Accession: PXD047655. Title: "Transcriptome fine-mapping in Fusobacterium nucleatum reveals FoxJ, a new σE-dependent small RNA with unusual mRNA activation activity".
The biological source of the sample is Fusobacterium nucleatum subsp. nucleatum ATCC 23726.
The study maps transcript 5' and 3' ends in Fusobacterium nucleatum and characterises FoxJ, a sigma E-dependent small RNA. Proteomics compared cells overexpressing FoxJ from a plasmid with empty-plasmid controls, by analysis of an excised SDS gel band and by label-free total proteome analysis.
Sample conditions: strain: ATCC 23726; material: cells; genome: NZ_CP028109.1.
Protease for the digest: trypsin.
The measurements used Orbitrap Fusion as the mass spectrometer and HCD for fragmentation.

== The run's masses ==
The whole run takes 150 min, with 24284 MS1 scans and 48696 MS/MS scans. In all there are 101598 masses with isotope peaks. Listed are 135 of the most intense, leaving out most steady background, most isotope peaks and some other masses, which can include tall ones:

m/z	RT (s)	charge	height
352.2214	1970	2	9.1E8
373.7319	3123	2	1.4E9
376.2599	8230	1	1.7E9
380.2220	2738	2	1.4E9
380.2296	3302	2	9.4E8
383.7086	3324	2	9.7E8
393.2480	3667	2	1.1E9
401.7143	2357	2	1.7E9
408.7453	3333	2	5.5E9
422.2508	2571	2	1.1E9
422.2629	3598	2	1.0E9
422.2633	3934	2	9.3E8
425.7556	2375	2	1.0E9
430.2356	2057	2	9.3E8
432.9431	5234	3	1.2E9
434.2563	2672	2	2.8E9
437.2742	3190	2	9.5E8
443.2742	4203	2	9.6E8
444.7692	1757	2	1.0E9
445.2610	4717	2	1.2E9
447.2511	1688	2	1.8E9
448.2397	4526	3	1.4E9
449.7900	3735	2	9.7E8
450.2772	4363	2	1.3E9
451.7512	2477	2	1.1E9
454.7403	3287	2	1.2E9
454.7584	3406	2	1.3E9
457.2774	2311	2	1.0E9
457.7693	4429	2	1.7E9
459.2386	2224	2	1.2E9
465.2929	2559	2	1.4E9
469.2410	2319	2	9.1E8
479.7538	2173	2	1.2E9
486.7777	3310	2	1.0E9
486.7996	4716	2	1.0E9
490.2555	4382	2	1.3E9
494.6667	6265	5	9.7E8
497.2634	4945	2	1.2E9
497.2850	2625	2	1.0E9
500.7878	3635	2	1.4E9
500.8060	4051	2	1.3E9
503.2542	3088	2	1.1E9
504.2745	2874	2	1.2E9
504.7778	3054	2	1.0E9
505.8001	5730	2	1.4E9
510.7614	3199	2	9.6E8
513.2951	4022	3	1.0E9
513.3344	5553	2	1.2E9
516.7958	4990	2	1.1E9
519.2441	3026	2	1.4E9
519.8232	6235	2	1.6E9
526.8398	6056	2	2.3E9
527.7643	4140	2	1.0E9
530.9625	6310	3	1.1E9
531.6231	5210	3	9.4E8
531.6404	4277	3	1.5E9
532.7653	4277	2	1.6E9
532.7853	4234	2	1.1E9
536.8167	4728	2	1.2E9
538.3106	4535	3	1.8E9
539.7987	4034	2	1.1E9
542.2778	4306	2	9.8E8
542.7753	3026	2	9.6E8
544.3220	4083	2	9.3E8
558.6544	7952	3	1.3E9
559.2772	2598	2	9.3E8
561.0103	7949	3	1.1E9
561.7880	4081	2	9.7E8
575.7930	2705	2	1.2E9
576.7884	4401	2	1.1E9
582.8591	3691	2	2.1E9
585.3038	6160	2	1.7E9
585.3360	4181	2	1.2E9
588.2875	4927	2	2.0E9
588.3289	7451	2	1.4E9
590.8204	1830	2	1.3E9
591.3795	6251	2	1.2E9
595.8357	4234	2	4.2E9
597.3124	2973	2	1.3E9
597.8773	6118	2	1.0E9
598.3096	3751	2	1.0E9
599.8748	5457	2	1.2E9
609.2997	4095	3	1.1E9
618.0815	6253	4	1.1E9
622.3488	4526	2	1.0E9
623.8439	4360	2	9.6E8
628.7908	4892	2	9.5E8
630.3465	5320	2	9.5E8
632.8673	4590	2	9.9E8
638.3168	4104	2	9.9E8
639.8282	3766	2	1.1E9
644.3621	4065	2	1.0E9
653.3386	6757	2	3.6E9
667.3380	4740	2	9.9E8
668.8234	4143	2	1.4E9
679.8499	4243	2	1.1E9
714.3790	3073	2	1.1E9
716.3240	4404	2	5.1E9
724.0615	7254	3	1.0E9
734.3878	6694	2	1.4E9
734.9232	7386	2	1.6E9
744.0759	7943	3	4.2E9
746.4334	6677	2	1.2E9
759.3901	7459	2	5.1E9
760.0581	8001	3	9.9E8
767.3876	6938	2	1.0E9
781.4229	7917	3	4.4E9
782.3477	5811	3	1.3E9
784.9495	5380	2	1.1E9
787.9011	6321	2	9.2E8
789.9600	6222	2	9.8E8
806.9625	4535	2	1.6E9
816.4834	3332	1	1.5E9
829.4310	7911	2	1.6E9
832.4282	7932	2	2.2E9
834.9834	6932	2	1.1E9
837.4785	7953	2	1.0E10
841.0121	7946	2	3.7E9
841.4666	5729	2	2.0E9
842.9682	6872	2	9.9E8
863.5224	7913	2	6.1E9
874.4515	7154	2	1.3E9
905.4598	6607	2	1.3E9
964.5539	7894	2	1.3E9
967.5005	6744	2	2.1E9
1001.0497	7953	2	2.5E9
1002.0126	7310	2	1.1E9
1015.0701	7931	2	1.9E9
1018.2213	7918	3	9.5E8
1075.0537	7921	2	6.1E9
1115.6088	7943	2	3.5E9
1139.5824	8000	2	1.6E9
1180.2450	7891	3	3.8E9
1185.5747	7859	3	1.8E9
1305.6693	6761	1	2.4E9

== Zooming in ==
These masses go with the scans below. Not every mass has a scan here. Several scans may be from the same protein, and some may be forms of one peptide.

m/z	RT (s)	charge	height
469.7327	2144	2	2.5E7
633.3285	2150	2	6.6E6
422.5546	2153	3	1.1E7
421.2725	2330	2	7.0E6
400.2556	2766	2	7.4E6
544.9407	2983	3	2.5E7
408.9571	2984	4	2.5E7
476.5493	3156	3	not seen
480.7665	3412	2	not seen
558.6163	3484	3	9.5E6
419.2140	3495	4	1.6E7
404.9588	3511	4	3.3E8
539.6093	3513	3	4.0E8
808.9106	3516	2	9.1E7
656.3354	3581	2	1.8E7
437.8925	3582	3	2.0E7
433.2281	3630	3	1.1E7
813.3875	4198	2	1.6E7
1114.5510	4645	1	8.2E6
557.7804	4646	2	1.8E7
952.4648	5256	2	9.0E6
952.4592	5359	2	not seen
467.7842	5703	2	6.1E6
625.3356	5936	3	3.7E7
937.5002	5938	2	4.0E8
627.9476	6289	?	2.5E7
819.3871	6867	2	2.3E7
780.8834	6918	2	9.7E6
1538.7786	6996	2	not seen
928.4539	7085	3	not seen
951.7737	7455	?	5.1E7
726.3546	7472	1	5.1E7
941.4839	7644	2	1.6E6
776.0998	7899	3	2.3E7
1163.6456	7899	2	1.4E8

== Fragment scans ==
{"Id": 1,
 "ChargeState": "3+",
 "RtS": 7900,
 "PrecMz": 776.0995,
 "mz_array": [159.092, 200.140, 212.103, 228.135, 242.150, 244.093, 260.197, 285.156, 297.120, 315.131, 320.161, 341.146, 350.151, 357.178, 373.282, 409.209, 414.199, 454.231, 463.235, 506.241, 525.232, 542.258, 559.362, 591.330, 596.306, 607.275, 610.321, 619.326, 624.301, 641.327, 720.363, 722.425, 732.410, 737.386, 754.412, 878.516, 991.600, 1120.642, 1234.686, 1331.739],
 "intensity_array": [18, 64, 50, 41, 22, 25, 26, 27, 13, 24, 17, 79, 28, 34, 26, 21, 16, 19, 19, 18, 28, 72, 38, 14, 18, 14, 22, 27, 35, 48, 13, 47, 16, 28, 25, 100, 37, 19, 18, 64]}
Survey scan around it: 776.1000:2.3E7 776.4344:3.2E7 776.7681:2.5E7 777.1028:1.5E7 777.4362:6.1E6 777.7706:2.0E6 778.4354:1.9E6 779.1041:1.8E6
Explained peaks: 260.197 is y2 +LK | 373.282 is y3 +L | 559.362 is y4 +W | 722.425 is y5 +Y | 878.516 is y7 +GV | 991.600 is y8 +I | 1120.642 is y9 +E | 1234.686 is y10 +N | 1331.739 is y11 +P | 228.135 is b2 +NL | 357.178 is b3 +E | 542.258 is b5 +NA | 641.327 is b6 +V | 754.412 is b7 +I | 525.232 is b5-NH3 | 624.301 is b6-NH3 | 737.386 is b7-NH3 | 200.140 is a2 | 212.103 is PN internal | 242.150 is LQ internal | 244.093 is EN internal | 285.156 is NAV internal | 297.120 is ENA-H2O internal | 315.131 is ENA internal | 320.161 is GVY internal | 341.146 is PNE internal | 350.151 is YW internal | 414.199 is ENAV internal | 454.231 is PNEI internal | 463.235 is YWL internal | 506.241 is GVYW internal | 610.321 is PNEIGV internal | 159.092 is immonium W
Peptide: NLENAVILQPNEIGVYWLLK (99%)

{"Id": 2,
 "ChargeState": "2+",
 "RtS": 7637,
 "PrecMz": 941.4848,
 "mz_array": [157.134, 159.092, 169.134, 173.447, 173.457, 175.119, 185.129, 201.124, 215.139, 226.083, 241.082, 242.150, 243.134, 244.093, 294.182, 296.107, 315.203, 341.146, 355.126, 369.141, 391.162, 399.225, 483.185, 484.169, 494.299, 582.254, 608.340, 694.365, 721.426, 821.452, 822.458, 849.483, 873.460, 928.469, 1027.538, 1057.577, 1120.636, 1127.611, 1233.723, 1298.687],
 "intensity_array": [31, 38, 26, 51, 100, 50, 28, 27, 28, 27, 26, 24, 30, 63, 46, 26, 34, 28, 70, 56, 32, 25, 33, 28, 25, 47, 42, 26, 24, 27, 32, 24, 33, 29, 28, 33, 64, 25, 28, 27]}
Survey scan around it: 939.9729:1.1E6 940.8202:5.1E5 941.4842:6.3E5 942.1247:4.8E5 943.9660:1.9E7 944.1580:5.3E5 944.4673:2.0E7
Explained peaks: 294.182 is y2 +FK | 494.299 is y4 +SI | 608.340 is y5 +N | 721.426 is y6 +I | 849.483 is y7 +Q | 1120.636 is y10 +SAL | 1233.723 is y11 +L | 241.082 is b2-H2O | 355.126 is b3-H2O | 484.169 is b4-H2O | 391.162 is NEF internal
Peptide: EENEFLSALQINSIFK (90%)

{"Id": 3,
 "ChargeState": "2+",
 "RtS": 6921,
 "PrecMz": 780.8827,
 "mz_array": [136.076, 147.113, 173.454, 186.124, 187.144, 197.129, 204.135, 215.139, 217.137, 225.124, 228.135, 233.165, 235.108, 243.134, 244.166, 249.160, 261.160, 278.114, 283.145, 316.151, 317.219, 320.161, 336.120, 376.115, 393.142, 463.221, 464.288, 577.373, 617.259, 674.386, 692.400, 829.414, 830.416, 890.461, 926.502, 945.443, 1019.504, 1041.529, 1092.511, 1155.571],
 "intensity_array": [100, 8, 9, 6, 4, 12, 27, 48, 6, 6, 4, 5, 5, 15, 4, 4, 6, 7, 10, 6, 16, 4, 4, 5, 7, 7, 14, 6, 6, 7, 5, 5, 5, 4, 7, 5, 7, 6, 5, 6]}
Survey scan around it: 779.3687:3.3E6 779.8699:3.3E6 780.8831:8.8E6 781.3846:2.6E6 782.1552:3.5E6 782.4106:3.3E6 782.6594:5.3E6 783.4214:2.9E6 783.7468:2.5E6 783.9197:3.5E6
Explained peaks: 147.113 is y1 +K | 204.135 is y2 +G | 317.219 is y3 +I | 464.288 is y4 +F | 577.373 is y5 +L | 692.400 is y6 +D | 926.502 is y8 +FS | 1041.529 is y9 +D | 1155.571 is y10 +N | 243.134 is b2 +EL | 186.124 is y2-H2O | 674.386 is y6-H2O | 225.124 is b2-H2O | 617.259 is b5-H2O | 215.139 is a2 | 233.165 is LF-CO internal | 235.108 is FS internal | 261.160 is LF internal | 278.114 is YN internal | 316.151 is SDL internal | 393.142 is YND internal | 463.221 is FSDL internal | 136.076 is immonium Y
Peptide: ELYNDFSDLFIGK (99%)

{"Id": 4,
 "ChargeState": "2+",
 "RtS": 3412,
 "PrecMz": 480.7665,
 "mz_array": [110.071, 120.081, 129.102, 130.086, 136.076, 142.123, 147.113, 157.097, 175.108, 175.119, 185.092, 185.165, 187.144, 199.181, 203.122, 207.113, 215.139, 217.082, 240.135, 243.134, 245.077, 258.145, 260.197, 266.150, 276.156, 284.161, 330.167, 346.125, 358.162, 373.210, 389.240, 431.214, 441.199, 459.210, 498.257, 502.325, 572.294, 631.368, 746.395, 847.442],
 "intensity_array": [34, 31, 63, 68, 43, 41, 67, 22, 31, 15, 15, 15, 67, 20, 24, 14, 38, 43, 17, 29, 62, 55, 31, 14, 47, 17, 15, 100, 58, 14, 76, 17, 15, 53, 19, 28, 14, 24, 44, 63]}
Explained peaks: 147.113 is y1 +K | 276.156 is y2 +E | 389.240 is y3 +L | 502.325 is y4 +I | 631.368 is y5 +E | 746.395 is y6 +D | 847.442 is y7 +T | 215.139 is b2 +IT | 330.167 is b3 +D | 459.210 is b4 +E | 572.294 is b5 +I | 129.102 is y1-H2O | 130.086 is y1-NH3 | 258.145 is y2-H2O | 441.199 is b4-H2O | 187.144 is a2 | 431.214 is a4 | 217.082 is TD internal | 243.134 is EI internal | 245.077 is DE internal | 346.125 is TDE internal | 358.162 is DEI internal
Peptide: ITDEILEK (99%)

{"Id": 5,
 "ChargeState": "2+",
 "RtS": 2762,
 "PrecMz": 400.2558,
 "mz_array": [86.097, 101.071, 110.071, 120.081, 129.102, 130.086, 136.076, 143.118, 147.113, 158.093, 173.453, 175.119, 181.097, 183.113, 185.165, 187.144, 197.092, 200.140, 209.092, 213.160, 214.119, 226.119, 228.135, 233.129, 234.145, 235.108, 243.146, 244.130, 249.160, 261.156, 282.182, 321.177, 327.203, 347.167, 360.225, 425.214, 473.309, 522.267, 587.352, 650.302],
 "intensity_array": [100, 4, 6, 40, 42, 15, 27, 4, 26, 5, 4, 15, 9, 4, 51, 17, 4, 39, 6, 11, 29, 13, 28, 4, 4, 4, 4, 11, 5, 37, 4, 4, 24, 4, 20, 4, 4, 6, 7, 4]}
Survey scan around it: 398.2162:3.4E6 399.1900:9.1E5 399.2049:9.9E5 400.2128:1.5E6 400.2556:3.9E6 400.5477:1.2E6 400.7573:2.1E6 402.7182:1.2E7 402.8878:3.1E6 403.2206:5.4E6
Explained peaks: 147.113 is y1 +K | 261.156 is y2 +N | 360.225 is y3 +V | 473.309 is y4 +I | 587.352 is y5 +N | 213.160 is b2 +IV | 327.203 is b3 +N | 129.102 is y1-H2O | 130.086 is y1-NH3 | 243.146 is y2-H2O | 244.130 is y2-NH3 | 185.165 is a2 | 200.140 is NI-CO internal | 214.119 is VN internal | 228.135 is NI internal | 86.097 is immonium L/I
Peptide: IVNIVNK (50%) / IVNLVNK (50%)
The I/L forms fit the peaks equally well.

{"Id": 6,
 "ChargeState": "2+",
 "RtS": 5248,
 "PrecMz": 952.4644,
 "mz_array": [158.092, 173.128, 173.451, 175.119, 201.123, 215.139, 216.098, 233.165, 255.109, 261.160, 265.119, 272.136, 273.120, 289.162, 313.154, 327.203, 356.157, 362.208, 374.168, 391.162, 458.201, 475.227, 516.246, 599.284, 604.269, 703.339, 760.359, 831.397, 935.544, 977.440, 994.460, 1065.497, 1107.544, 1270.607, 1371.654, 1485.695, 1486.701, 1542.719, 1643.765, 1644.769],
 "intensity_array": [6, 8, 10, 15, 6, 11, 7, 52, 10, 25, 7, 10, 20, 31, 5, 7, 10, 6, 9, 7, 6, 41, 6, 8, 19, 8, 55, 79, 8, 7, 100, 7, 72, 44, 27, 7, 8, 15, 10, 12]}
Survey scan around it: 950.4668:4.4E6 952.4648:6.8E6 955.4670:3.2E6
Explained peaks: 175.119 is y1 +R | 289.162 is y2 +N | 475.227 is y4 +GE | 604.269 is y5 +E | 703.339 is y6 +V | 760.359 is y7 +G | 831.397 is y8 +A | 994.460 is y9 +Y | 1107.544 is y10 +L | 1270.607 is y11 +Y | 1371.654 is y12 +T | 1485.695 is y13 +N | 1542.719 is y14 +G | 1643.765 is y15 +T | 261.160 is b2 +FL | 362.208 is b3 +T | 158.092 is y1-NH3 | 272.136 is y2-NH3 | 458.201 is y4-NH3 | 977.440 is y9-NH3 | 516.246 is b5-NH3 | 233.165 is a2 | 215.139 is LT internal | 216.098 is NT internal | 255.109 is TGN-H2O internal | 265.119 is TY internal | 273.120 is TGN internal | 374.168 is TGNT internal | 1486.701 is y13 isotope | 1644.769 is y15 isotope
Peptide: FLTGNTYLYAGVEGENR (98%)

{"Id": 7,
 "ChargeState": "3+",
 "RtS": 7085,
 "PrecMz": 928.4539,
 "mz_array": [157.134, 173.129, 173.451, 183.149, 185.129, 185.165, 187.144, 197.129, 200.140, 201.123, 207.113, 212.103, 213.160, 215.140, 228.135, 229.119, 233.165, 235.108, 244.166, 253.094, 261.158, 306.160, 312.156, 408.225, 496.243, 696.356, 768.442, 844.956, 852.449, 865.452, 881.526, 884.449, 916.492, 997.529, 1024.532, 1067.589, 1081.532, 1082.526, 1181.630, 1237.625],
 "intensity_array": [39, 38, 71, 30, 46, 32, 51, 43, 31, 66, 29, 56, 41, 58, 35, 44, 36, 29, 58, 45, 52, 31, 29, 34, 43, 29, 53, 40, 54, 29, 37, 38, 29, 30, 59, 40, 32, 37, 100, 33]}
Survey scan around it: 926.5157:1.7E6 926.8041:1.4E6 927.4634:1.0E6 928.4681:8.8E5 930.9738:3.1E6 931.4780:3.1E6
Explained peaks: 496.243 is y4 | 696.356 is y6 +TV | 852.449 is y8 +GV | 1024.532 is y10 +TA
Peptide: GFMIGTTSNFVDYPNITAGVTVAYDK picked at isotope +2 (50%)

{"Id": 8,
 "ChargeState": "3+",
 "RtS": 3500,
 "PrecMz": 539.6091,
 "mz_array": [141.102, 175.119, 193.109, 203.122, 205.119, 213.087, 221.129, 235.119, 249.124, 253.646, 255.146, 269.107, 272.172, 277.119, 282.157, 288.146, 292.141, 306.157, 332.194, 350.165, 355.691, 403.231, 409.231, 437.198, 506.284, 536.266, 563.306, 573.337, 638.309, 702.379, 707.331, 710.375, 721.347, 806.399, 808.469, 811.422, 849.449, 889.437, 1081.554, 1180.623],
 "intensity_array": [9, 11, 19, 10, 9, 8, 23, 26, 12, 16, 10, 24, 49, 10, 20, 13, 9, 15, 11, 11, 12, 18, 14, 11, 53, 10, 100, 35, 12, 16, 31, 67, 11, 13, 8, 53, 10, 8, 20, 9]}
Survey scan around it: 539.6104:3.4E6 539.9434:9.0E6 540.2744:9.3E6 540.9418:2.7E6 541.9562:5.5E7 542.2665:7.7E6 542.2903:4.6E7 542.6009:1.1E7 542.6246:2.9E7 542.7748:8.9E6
Explained peaks: 175.119 is y1 +R | 272.172 is y2 +P | 409.231 is y3 +H | 205.119 is y3++ | 506.284 is y4 +P | 253.646 is y4++ | 563.306 is y5 +G | 282.157 is y5++ | 710.375 is y6 +F | 355.691 is y6++ | 811.422 is y7 +T | 1081.554 is y11 | 1180.623 is y12 +V | 306.157 is b3 +APH | 437.198 is b4 +M | 536.266 is b5 +V | 707.331 is b8 +GGG | 806.399 is b9 +V | 255.146 is y2-NH3 | 288.146 is b3-H2O | 889.437 is b10-H2O | 141.102 is a2 | 221.129 is TF-CO internal | 235.119 is PH internal | 249.124 is TF internal | 269.107 is HM internal | 292.141 is GPH internal
Peptide: APHMVGGGVTFGPHPR (99%)
Likely co-fragmented peptide: ETFEGIANAK (2+, m/z 540.27): 332.194 is y3 | 403.231 is y4 | 573.337 is y6 | 702.379 is y7 | 849.449 is y8

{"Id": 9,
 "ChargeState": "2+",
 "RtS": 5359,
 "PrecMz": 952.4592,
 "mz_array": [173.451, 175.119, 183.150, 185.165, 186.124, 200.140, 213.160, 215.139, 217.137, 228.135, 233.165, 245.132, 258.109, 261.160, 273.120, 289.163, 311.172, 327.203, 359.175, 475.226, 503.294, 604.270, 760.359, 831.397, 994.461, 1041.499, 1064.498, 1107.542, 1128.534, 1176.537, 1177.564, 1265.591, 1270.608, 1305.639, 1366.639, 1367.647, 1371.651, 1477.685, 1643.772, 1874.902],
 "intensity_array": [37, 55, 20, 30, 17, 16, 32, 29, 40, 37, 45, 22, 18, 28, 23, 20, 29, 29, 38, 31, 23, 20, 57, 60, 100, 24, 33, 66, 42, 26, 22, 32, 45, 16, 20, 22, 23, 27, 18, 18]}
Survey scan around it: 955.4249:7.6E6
Explained peaks: 175.119 is y1 +R | 475.226 is y4 +GQD | 604.270 is y5 +E | 760.359 is y7 +GV | 831.397 is y8 +A | 994.461 is y9 +Y | 1107.542 is y10 +L | 1270.608 is y11 +Y | 1371.651 is y12 +T | 1643.772 is y15 +TGN | 261.160 is b2 +FL | 273.120 is y2-NH3 | 233.165 is a2 | 215.139 is LT internal | 228.135 is AGV internal
Peptide: FLTGNTYLYAGVEGQDR (75%) / FLTGNTYLYAGVEGENR (15%)
Another sequence also explains some of the peaks.

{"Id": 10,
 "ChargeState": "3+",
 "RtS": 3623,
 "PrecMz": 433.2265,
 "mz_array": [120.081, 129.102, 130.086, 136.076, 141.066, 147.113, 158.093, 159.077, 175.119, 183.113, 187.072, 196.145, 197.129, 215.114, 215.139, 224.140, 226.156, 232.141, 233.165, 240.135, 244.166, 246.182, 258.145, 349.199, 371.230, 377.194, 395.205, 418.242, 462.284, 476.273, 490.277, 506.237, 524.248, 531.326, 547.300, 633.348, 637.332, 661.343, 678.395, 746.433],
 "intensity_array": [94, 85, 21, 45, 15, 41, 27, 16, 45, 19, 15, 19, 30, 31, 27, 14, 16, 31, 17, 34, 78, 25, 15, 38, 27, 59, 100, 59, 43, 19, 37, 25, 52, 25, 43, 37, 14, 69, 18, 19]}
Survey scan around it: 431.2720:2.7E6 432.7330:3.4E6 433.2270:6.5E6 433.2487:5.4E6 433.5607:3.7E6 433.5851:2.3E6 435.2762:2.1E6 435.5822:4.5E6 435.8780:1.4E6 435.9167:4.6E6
Explained peaks: 175.119 is y1 +R | 232.141 is y2 +G | 395.205 is y3 +Y | 524.248 is y4 +E | 637.332 is y5 +L | 377.194 is b3 +RGY | 490.277 is b4 +I | 547.300 is b5 +G | 661.343 is b6 +N | 158.093 is y1-NH3 | 215.114 is y2-NH3 | 506.237 is y4-H2O | 349.199 is a3 | 462.284 is a4 | 633.348 is a6 | 136.076 is immonium Y
Peptide: RGYIGNLEYGR (99%)

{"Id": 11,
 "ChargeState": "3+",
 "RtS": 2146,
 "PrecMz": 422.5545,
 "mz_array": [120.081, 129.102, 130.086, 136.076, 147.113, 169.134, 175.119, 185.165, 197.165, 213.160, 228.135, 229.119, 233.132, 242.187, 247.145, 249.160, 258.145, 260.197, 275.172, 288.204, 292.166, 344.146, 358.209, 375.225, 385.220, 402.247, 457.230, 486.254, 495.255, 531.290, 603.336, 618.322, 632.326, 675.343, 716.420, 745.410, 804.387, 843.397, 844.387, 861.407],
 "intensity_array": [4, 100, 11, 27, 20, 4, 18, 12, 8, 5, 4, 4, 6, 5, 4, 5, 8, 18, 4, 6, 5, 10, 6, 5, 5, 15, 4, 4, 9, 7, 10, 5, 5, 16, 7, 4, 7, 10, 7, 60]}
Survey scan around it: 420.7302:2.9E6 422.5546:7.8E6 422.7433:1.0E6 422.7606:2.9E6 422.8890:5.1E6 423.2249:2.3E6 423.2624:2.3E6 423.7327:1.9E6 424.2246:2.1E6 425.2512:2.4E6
Explained peaks: 175.119 is y1 +R | 288.204 is y2 +L | 402.247 is y3 +N | 531.290 is y4 +E | 618.322 is y5 +S | 675.343 is y6 +G | 804.387 is y7 +E | 861.407 is y8 +G | 495.255 is y9++ +K | 385.220 is y3-NH3 | 843.397 is y8-H2O | 844.387 is y8-NH3 | 486.254 is y9-H2O++ | 249.160 is a2 | 228.135 is NL internal | 292.166 is YK internal | 136.076 is immonium Y
Peptide: IYKGEGSENLR (99%)

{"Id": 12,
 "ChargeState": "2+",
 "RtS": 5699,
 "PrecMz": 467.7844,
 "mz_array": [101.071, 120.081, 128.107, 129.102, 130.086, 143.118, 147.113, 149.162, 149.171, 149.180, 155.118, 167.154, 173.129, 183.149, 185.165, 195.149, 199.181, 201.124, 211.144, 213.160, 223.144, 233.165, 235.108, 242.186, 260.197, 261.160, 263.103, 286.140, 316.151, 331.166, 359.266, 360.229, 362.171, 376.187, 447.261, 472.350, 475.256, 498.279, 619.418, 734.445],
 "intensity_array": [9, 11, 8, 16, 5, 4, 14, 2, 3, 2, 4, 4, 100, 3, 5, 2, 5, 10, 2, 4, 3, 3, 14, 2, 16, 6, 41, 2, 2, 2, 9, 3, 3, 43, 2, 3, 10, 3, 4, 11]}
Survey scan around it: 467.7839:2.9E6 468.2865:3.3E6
Explained peaks: 147.113 is y1 +K | 260.197 is y2 +L | 359.266 is y3 +V | 472.350 is y4 +L | 619.418 is y5 +F | 734.445 is y6 +D | 201.124 is b2 +TV | 316.151 is b3 +D | 129.102 is y1-H2O | 130.086 is y1-NH3 | 242.186 is y2-H2O | 173.129 is a2 | 185.165 is LV-CO internal | 213.160 is LV internal | 233.165 is FL-CO internal | 235.108 is DF-CO internal | 261.160 is FL internal | 263.103 is DF internal | 360.229 is FLV internal | 362.171 is VDF internal | 376.187 is DFL internal | 475.256 is VDFL internal | 120.081 is immonium F
Peptide: TVDFLVLK (99%)

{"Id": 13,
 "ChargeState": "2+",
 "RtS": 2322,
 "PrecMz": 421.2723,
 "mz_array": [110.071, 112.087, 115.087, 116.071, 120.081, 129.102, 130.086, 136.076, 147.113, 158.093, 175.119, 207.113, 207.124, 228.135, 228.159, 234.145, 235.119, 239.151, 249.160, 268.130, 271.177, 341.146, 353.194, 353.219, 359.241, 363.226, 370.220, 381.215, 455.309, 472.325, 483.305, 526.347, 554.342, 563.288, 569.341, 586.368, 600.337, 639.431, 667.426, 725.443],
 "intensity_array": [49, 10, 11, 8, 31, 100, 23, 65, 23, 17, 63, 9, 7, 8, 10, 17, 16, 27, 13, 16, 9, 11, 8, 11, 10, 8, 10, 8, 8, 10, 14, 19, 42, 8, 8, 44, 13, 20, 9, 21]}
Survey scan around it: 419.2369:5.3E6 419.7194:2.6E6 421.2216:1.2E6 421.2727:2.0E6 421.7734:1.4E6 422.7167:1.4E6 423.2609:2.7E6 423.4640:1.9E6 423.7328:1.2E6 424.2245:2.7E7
Explained peaks: 175.119 is y1 +R | 359.241 is y3 +AL | 472.325 is y4 +L | 586.368 is y5 +N | 370.220 is b3 +VRN | 483.305 is b4 +L | 554.342 is b5 +A | 667.426 is b6 +L | 158.093 is y1-NH3 | 271.177 is y2-NH3 | 569.341 is y5-NH3 | 725.443 is y6-NH3 | 363.226 is y6-NH3++ | 239.151 is b2-NH3 | 353.194 is b3-NH3 | 455.309 is a4 | 526.347 is a5 | 639.431 is a6 | 112.087 is immonium R-NH3
Peptide: VRNLALR (99%)

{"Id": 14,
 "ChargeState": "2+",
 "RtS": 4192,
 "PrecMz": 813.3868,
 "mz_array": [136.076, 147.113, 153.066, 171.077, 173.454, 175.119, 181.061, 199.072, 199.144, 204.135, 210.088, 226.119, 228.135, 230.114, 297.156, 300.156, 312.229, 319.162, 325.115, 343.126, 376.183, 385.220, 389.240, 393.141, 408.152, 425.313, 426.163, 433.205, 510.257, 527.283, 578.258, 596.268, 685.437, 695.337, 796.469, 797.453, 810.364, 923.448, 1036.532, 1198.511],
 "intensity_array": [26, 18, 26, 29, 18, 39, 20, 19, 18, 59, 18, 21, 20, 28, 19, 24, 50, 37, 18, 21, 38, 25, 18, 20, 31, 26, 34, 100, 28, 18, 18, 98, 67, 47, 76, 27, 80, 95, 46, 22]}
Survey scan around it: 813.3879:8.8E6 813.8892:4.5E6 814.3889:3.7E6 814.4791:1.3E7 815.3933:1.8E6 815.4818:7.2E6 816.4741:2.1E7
Explained peaks: 147.113 is y1 +K | 204.135 is y2 +G | 319.162 is y3 +N(+0.98) | 376.183 is y4 +G | 433.205 is y5 +G | 596.268 is y6 +Y | 695.337 is y7 +V | 810.364 is y8 +D | 923.448 is y9 +I | 1036.532 is y10 +I | 510.257 is y10-NH3++ | 199.072 is b2-H2O | 343.126 is b4-H2O | 230.114 is TQ internal | 393.141 is YGGN(+0.98) internal | 136.076 is immonium Y
Peptide: ESGSTQIIDVYGGN(+0.98)GK (98%)

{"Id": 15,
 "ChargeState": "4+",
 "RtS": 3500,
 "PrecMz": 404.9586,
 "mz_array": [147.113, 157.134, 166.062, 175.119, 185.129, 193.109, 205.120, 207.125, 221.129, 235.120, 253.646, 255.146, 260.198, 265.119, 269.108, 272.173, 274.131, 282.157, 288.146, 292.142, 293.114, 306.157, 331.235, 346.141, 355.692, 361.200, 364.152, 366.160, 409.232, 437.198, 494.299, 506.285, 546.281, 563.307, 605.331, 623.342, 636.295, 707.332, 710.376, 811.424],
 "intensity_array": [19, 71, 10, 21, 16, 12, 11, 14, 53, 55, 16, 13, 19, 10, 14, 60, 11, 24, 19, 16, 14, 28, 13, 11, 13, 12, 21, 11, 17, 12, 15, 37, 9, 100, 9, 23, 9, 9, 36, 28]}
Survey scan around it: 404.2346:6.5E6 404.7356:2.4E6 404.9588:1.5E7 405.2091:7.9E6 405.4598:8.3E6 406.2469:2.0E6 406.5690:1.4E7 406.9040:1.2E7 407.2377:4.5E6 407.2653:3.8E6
The same neutral mass as scan 8, in a different charge state and at about the same time. Shared peaks include that scan's y3++, y4, y4++, y5, y5++, y6, y6++ and y7.
Explained peaks: 175.119 is y1 +R | 272.173 is y2 +P | 409.232 is y3 +H | 205.120 is y3++ | 506.285 is y4 +P | 253.646 is y4++ | 563.307 is y5 +G | 282.157 is y5++ | 710.376 is y6 +F | 355.692 is y6++ | 811.424 is y7 +T | 306.157 is b3 +APH | 437.198 is b4 +M | 707.332 is b8 | 255.146 is y2-NH3 | 546.281 is y5-NH3 | 288.146 is b3-H2O | 207.125 is PH-CO internal | 235.120 is PH internal | 269.108 is HM internal | 292.142 is GPH internal | 366.160 is PHM internal
Peptide: APHMVGGGVTFGPHPR (99%)

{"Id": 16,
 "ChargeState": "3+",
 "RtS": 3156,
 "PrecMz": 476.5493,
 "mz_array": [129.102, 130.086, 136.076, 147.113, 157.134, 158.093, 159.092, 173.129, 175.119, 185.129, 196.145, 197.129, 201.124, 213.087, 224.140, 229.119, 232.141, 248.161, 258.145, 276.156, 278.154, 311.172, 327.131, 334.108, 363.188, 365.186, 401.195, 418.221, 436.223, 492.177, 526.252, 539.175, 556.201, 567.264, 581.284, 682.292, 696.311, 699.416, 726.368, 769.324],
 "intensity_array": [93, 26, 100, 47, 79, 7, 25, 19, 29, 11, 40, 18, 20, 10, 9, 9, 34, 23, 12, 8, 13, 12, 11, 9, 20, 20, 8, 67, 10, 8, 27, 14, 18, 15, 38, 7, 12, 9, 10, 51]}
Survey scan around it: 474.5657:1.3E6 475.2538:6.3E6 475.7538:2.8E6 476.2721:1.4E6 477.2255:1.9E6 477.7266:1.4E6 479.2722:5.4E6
Explained peaks: 175.119 is y1 +R | 232.141 is y2 +G | 418.221 is y3 +W | 581.284 is y4 +Y | 696.311 is y5 +D | 158.093 is y1-NH3 | 401.195 is y3-NH3 | 327.131 is PDN internal | 556.201 is PDNND internal | 136.076 is immonium Y | 159.092 is immonium W
Peptide: YKPDNNDYWGR (99%)
Likely co-fragmented peptide: AISDMASMK (2+, m/z 477.23): 147.113 is y1 | 185.129 is b2 | 278.154 is y2 | 365.186 is y3 | 436.223 is y4 | 567.264 is y5 | 682.292 is y6 | 769.324 is y7

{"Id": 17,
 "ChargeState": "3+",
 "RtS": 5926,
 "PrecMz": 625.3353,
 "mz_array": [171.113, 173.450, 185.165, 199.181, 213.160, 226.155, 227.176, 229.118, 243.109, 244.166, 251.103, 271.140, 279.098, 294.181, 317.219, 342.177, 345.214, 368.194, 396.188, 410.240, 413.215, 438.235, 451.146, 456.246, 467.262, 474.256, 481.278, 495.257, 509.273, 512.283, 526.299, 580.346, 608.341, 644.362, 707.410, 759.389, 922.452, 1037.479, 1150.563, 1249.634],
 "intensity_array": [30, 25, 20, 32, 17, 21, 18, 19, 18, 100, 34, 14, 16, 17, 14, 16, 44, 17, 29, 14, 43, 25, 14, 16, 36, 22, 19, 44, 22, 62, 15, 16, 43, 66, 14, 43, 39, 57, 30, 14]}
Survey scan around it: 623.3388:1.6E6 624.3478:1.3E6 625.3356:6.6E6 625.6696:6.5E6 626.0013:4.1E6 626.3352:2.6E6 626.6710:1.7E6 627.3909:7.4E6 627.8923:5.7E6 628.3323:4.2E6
Explained peaks: 244.166 is y2 +PK | 345.214 is y3 +T | 474.256 is y4 +E | 644.362 is y6 +GI | 759.389 is y7 +D | 922.452 is y8 +Y | 1037.479 is y9 +D | 1150.563 is y10 +L | 1249.634 is y11 +V | 171.113 is b2 +VA | 413.215 is b5 +AGN | 512.283 is b6 +V | 226.155 is y2-H2O | 456.246 is y4-H2O | 229.118 is y4-NH3++ | 396.188 is b5-NH3 | 495.257 is b6-NH3 | 608.341 is b7-NH3 | 707.410 is b8-NH3 | 185.165 is VL-CO internal | 213.160 is VL internal | 243.109 is AGN internal | 251.103 is DY-CO internal | 271.140 is GNV internal | 279.098 is DY internal | 342.177 is AGNV internal | 451.146 is DYDG internal
Peptide: VAAGNVLVLDYDGIETPK (99%)

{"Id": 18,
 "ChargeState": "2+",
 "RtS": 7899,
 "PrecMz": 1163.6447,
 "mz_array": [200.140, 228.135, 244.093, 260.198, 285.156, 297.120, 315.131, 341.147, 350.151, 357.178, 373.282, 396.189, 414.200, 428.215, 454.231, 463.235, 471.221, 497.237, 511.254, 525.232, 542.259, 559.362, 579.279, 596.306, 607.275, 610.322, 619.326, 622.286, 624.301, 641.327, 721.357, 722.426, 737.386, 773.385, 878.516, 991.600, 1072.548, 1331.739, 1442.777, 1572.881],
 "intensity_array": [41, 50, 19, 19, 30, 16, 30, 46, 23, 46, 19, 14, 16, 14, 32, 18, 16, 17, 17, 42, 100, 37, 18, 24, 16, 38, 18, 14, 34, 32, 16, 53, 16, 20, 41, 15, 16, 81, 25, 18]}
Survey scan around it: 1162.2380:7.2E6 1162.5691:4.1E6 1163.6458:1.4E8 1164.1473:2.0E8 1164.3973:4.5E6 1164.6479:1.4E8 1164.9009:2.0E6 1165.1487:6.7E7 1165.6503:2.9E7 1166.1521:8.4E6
Same neutral mass as scan 1, in a different charge state and at about the same time. The peaks in common include scan 1's b6, y2, y3, y4, y5, y7, y8 and y11.
Explained peaks: 260.198 is y2 +LK | 373.282 is y3 +L | 559.362 is y4 +W | 722.426 is y5 +Y | 878.516 is y7 +GV | 991.600 is y8 +I | 1331.739 is y11 +PNE | 1572.881 is y13 +LQ | 228.135 is b2 +NL | 357.178 is b3 +E | 471.221 is b4 +N | 542.259 is b5 +A | 641.327 is b6 +V | 1442.777 is y12-NH3 | 525.232 is b5-NH3 | 624.301 is b6-NH3 | 737.386 is b7-NH3 | 200.140 is a2 | 244.093 is EN internal | 285.156 is NAV internal | 297.120 is ENA-H2O internal | 315.131 is ENA internal | 341.147 is PNE internal | 350.151 is YW internal | 414.200 is ENAV internal | 428.215 is LENA internal | 454.231 is PNEI internal | 463.235 is YWL internal | 511.254 is PNEIG internal | 610.322 is PNEIGV internal
Peptide: NLENAVILQPNEIGVYWLLK (99%)

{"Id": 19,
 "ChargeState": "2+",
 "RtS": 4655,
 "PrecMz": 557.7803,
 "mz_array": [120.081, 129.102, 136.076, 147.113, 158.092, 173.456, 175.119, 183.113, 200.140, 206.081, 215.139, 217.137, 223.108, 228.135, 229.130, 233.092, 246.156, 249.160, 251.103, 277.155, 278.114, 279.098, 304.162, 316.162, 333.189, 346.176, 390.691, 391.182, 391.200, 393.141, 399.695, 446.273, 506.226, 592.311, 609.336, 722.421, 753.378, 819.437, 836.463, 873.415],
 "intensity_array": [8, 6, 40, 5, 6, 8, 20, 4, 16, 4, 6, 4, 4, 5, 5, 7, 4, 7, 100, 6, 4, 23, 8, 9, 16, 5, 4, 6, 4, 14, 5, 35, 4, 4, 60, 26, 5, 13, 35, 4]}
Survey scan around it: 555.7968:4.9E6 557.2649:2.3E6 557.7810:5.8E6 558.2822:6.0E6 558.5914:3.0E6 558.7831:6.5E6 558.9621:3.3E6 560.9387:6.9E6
Explained peaks: 175.119 is y1 +R | 246.156 is y2 +A | 333.189 is y3 +S | 446.273 is y4 +L | 609.336 is y5 +Y | 722.421 is y6 +L | 836.463 is y7 +N | 279.098 is b2 +DY | 393.141 is b3 +N | 506.226 is b4 +L | 158.092 is y1-NH3 | 229.130 is y2-NH3 | 316.162 is y3-NH3 | 592.311 is y5-NH3 | 819.437 is y7-NH3 | 251.103 is a2 | 200.140 is NL-CO internal | 228.135 is NL internal | 249.160 is LY-CO internal | 277.155 is LY internal | 278.114 is YN internal | 391.200 is YNL internal | 136.076 is immonium Y
Peptide: DYNLYLSAR (99%)

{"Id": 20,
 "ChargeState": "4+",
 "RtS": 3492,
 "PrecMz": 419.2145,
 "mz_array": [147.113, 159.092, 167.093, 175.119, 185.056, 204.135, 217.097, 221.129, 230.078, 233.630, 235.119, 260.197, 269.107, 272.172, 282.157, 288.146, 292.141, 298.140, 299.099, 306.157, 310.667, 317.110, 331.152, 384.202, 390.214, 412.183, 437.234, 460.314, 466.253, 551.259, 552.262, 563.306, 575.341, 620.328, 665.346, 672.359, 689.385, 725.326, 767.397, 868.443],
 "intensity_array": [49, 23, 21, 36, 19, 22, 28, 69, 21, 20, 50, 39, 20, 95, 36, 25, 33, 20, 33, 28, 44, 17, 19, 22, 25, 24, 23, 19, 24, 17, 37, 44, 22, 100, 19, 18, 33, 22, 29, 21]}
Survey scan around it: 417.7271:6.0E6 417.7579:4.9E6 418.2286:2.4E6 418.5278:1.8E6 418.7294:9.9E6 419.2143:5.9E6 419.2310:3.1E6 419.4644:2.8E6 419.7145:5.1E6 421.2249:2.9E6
Relative to scan 8, this peptide measures about 57.02 Da heavier. Shared peaks include scan 8's b3, y1 and y2. Shifted by that mass, divided by the ion's charge: that scan's y3 to 466.253, y3++ to 233.630, y4 to 563.306, y4++ to 282.157, y5 to 620.328.
Explained peaks: 175.119 is y1 +R | 272.172 is y2 +P | 466.253 is y3 +H(+57.02) | 233.630 is y3++ | 563.306 is y4 +P | 282.157 is y4++ | 620.328 is y5 +G | 310.667 is y5++ | 767.397 is y6 +F | 384.202 is y6++ | 868.443 is y7 +T | 306.157 is b3 +APH | 288.146 is b3-H2O | 235.119 is PH internal | 269.107 is HM internal | 292.141 is PH(+57.02) internal
Peptide: APHMVGGGVTFGPH(+57.02)PR (90%)

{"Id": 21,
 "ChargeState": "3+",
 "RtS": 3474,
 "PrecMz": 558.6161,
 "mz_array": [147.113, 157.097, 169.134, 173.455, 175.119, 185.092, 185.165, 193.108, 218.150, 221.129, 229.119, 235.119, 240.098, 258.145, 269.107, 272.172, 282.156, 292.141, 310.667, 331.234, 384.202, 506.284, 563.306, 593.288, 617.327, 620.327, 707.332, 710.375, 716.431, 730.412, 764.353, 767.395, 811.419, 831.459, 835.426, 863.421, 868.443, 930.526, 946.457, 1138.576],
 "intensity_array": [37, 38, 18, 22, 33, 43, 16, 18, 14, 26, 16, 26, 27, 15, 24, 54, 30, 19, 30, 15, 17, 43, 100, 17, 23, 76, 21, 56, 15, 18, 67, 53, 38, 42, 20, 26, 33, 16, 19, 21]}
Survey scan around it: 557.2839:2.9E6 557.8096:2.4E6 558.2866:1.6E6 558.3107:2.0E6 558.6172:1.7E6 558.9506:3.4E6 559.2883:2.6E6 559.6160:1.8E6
Explained peaks: 175.119 is y1 +R | 272.172 is y2 +P | 506.284 is y4 +PH | 563.306 is y5 +G | 282.156 is y5++ | 710.375 is y6 +F | 811.419 is y7 +T | 593.288 is b5 | 707.332 is b7 +GG | 764.353 is b8 +G | 863.421 is b9 +V | 946.457 is b10-H2O | 835.426 is a9 | 157.097 is VG internal | 235.119 is PH internal | 258.145 is GVT internal | 292.141 is PH(+57.02) internal
Peptide: APH(+57.02)MVGGGVTFGPHPR (45%) / APHMVGGGVTFGPH(+57.02)PR (20%) / APHM(+57.02)VGGGVTFGPHPR (5%)
Positional isomers that this scan does not fully resolve.

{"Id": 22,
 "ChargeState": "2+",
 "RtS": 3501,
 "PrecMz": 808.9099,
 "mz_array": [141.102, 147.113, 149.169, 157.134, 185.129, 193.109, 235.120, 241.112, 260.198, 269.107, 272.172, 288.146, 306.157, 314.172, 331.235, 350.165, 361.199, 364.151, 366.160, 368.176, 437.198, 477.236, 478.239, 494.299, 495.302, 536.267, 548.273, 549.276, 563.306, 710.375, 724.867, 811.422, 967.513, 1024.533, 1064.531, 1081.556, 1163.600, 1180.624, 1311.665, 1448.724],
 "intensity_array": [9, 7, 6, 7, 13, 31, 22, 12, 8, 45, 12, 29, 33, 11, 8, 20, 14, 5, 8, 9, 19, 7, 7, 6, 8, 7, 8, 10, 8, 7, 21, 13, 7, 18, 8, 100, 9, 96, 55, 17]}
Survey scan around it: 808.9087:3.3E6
The same neutral mass as scan 15, in a different charge state and at about the same time. Shared peaks include scan 15's b3, b4, y2, y5, y6 and y7.
Explained peaks: 272.172 is y2 +PR | 563.306 is y5 +GPH | 710.375 is y6 +F | 811.422 is y7 +T | 967.513 is y9 +GV | 1024.533 is y10 +G | 1081.556 is y11 +G | 1180.624 is y12 +V | 1311.665 is y13 +M | 1448.724 is y14 +H | 724.867 is y14++ | 306.157 is b3 +APH | 437.198 is b4 +M | 536.267 is b5 +V | 1064.531 is y11-NH3 | 1163.600 is y12-NH3 | 288.146 is b3-H2O | 141.102 is a2 | 235.120 is PH internal | 241.112 is HM-CO internal | 269.107 is HM internal | 366.160 is PHM internal | 368.176 is HMV internal
Peptide: APHMVGGGVTFGPHPR (99%)

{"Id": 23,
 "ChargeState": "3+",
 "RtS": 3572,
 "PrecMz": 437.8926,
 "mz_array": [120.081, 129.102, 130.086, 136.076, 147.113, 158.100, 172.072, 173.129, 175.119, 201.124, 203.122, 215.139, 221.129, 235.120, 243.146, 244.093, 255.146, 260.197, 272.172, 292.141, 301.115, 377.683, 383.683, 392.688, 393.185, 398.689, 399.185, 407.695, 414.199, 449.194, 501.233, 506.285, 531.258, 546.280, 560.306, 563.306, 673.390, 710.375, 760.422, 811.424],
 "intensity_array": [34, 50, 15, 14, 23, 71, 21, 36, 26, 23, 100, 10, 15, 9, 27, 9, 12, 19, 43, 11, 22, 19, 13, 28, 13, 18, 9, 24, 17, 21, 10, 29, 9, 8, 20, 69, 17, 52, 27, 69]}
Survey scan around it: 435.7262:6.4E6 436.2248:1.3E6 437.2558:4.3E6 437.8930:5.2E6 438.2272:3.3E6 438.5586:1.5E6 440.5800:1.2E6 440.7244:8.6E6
Against scan 22, this peptide measures about 305.15 Da lighter. Shared peaks include scan 22's y2, y5, y6 and y7.
Explained peaks: 175.119 is y1 +R | 272.172 is y2 +P | 506.285 is y4 +PH | 563.306 is y5 +G | 710.375 is y6 +F | 811.424 is y7 +T | 255.146 is y2-NH3 | 546.280 is y5-NH3 | 203.122 is a2 | 172.072 is GGG internal | 173.129 is VT-CO internal | 201.124 is VT internal | 235.120 is PH internal | 292.141 is GPH internal | 120.081 is immonium F
Peptide: MVGGGVTFGPHPR (99%)

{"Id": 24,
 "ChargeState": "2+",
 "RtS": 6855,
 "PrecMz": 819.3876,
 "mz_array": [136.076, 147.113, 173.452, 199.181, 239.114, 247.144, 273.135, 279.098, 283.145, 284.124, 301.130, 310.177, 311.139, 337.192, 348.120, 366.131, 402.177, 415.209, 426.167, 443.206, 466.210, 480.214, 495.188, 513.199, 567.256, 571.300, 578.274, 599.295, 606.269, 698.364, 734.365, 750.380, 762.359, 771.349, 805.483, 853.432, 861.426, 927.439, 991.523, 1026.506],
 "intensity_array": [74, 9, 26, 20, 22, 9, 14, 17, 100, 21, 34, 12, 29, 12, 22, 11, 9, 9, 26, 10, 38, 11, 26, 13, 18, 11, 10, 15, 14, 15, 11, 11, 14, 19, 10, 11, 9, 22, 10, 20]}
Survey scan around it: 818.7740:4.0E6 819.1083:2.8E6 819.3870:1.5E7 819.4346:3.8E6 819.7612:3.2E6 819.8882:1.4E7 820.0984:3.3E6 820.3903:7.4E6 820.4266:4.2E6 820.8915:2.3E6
Explained peaks: 466.210 is y3 +HYF | 567.256 is y4 +T | 771.349 is y6 +GF | 927.439 is y8 +GV | 1026.506 is y9 +V | 311.139 is b2 +FY | 426.167 is b3 +D | 513.199 is b4 +S | 495.188 is b4-H2O | 283.145 is a2 | 239.114 is TH internal | 273.135 is HY-CO internal | 279.098 is YD internal | 301.130 is HY internal | 348.120 is YDS-H2O internal | 366.131 is YDS internal | 402.177 is THY internal | 443.206 is GFTH internal | 136.076 is immonium Y
Peptide: FYDSVVGVGFTHYF (99%)

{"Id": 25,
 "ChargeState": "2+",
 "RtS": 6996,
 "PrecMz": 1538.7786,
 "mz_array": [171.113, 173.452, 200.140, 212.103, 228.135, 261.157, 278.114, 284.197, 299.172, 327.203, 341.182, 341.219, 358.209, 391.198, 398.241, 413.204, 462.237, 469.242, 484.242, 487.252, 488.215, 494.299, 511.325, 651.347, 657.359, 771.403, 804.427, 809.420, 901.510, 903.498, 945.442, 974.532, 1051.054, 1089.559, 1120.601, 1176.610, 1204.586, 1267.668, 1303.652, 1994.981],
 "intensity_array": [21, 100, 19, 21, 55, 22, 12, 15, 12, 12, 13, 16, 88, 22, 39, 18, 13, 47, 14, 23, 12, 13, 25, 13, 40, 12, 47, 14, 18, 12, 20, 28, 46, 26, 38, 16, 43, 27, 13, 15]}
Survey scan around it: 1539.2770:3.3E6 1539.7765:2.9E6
Explained peaks: 261.157 is y2 +NK | 358.209 is y3 +P | 487.252 is y4 +E | 657.359 is y6 +GI | 804.427 is y7 +F | 903.498 is y8 +V | 974.532 is y9 +A | 1089.559 is y10 +D | 1204.586 is y11 +N(+0.98) | 1303.652 is y12 +V | 171.113 is b2 +AV | 284.197 is b3 +L | 398.241 is b4 +N | 511.325 is b5 +I | 901.510 is b8 +YNL | 341.182 is y3-NH3 | 469.242 is y4-H2O | 494.299 is b5-NH3 | 771.403 is b7-NH3 | 200.140 is LN-CO internal | 212.103 is PN internal | 228.135 is LN internal | 278.114 is YN internal | 299.172 is NLA internal | 327.203 is VLN internal | 341.219 is LNI internal | 391.198 is NIY internal | 462.237 is YNLA internal
Peptide: AVLNIYNLAGEQTGTVEVN(+0.98)DAVFGIEPNK (99%)

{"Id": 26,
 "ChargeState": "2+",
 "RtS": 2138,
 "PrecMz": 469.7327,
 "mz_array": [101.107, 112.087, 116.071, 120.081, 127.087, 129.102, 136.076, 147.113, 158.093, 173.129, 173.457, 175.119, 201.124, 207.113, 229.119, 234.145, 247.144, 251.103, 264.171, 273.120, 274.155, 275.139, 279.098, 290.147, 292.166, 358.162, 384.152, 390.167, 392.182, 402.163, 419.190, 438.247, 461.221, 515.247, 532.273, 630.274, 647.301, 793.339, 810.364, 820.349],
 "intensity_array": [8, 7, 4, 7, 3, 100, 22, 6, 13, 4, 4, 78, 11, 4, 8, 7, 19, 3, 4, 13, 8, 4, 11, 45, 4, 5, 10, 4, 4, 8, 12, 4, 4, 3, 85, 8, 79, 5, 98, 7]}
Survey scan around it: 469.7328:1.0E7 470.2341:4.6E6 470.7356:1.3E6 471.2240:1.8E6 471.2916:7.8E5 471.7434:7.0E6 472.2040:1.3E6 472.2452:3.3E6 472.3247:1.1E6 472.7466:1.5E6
Explained peaks: 175.119 is y1 +R | 290.147 is y2 +D | 419.190 is y3 +E | 532.273 is y4 +I | 647.301 is y5 +D | 810.364 is y6 +Y | 292.166 is b2 +KY | 158.093 is y1-NH3 | 273.120 is y2-NH3 | 402.163 is y3-NH3 | 515.247 is y4-NH3 | 630.274 is y5-NH3 | 793.339 is y6-NH3 | 274.155 is b2-H2O | 275.139 is b2-NH3 | 390.167 is b3-NH3 | 101.107 is a1 | 264.171 is a2 | 461.221 is precursor-NH3++ | 201.124 is DI-CO internal | 229.119 is DI internal | 251.103 is YD-CO internal | 279.098 is YD internal | 358.162 is DIE internal | 392.182 is YDI internal | 112.087 is immonium R-NH3 | 136.076 is immonium Y
Peptide: KYDIEDR (99%)

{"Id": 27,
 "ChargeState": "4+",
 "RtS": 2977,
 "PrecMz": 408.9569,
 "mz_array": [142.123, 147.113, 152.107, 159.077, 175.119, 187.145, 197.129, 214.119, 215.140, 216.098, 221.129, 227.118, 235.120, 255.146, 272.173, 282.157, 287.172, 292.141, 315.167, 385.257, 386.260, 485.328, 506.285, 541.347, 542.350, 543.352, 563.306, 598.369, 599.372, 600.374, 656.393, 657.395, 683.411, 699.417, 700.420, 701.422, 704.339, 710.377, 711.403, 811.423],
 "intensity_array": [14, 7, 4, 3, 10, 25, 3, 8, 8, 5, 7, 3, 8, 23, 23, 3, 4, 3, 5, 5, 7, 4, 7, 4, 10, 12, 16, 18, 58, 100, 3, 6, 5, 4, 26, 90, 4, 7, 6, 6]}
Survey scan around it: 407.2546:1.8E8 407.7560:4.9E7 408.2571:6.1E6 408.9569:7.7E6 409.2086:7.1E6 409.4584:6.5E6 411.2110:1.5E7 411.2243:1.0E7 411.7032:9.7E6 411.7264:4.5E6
Against scan 8, the neutral mass is about 15.99 Da heavier. Recurring here: scan 8's y1, y2, y4, y5, y5++, y6 and y7.
Explained peaks: 175.119 is y1 +R | 272.173 is y2 +P | 506.285 is y4 +PH | 563.306 is y5 +G | 282.157 is y5++ | 710.377 is y6 +F | 811.423 is y7 +T | 255.146 is y2-NH3
Peptide: APHM(+15.99)VGGGVTFGPHPR (90%)

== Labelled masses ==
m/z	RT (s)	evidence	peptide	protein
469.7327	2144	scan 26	KYDIEDR	Outer membrane protein (D5RDL1)
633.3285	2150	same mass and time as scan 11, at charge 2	IYKGEGSENLR	Outer membrane protein (D5RDL1)
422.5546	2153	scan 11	IYKGEGSENLR	Outer membrane protein (D5RDL1)
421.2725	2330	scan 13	VRNLALR	rplD
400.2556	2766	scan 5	IVNIVNK (I or L uncertain)	rplD
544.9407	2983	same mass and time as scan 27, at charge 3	APHM(+15.99)VGGGVTFGPHPR	rplD
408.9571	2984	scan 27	APHM(+15.99)VGGGVTFGPHPR	rplD
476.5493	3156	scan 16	YKPDNNDYWGR	Outer membrane protein (D5RDL1)
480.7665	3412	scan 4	ITDEILEK	DNA polymerase III, delta subunit (D5REF8)
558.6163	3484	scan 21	APH(+57.02)MVGGGVTFGPHPR (only a guess)	rplD, if the peptide is right
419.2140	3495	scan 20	APHMVGGGVTFGPH(+57.02)PR	rplD
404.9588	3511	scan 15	APHMVGGGVTFGPHPR	rplD
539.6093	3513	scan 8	APHMVGGGVTFGPHPR	rplD
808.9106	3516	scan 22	APHMVGGGVTFGPHPR	rplD
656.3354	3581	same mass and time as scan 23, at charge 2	MVGGGVTFGPHPR	rplD
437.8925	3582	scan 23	MVGGGVTFGPHPR	rplD
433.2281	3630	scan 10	RGYIGNLEYGR	Outer membrane protein (D5RDL1)
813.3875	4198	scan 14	ESGSTQIIDVYGGN(+0.98)GK	Outer membrane protein (D5RDL1)
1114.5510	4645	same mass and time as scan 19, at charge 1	DYNLYLSAR	rplD
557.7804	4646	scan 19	DYNLYLSAR	rplD
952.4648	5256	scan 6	FLTGNTYLYAGVEGENR	Outer membrane protein (D5RDL1)
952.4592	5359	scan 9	FLTGNTYLYAGVEGQDR (uncertain)	-
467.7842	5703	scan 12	TVDFLVLK	DNA polymerase III, delta subunit (D5REF8)
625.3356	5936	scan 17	VAAGNVLVLDYDGIETPK	rplD
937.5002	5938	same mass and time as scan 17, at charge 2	VAAGNVLVLDYDGIETPK	rplD
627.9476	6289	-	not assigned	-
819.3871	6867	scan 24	FYDSVVGVGFTHYF	Outer membrane protein (D5RDL1)
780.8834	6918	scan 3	ELYNDFSDLFIGK	DNA polymerase III, delta subunit (D5REF8)
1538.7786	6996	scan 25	AVLNIYNLAGEQTGTVEVN(+0.98)DAVFGIEPNK	rplD
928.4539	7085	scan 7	GFMIGTTSNFVDYPNITAGVTVAYDK picked at isotope +2 (uncertain)	Outer membrane protein (D5RDL1), if the peptide is right
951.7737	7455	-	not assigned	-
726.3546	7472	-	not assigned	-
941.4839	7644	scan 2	EENEFLSALQINSIFK	DNA polymerase III, delta subunit (D5REF8)
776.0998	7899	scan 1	NLENAVILQPNEIGVYWLLK	rplD
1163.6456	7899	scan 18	NLENAVILQPNEIGVYWLLK	rplD

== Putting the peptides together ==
- Scans 1, 5, 8, 13, 15, 17, 18, 19, 20, 22, 23, 25 and 27: 8 peptides of Large ribosomal subunit protein uL4 (rplD, Q8RIF6). These scans cover residues 2-30, 80-95, 105-111, 118-135, 139-145 and 162-190 of its 209 residues. Scan 21 may belong here too.
- Scans 2, 3, 4 and 12: 4 peptides of DNA polymerase III, delta subunit (HMPREF0397_1593, D5REF8). These scans cover residues 23-30, 45-68 and 266-278 of its 342 residues.
- Scans 6, 10, 11, 14, 16, 24 and 26: 7 peptides of Outer membrane protein (HMPREF0397_1296, D5RDL1). These scans cover residues 48-63, 97-107, 139-177, 208-214 and 247-260 of its 260 residues. Scan 7 may belong here too.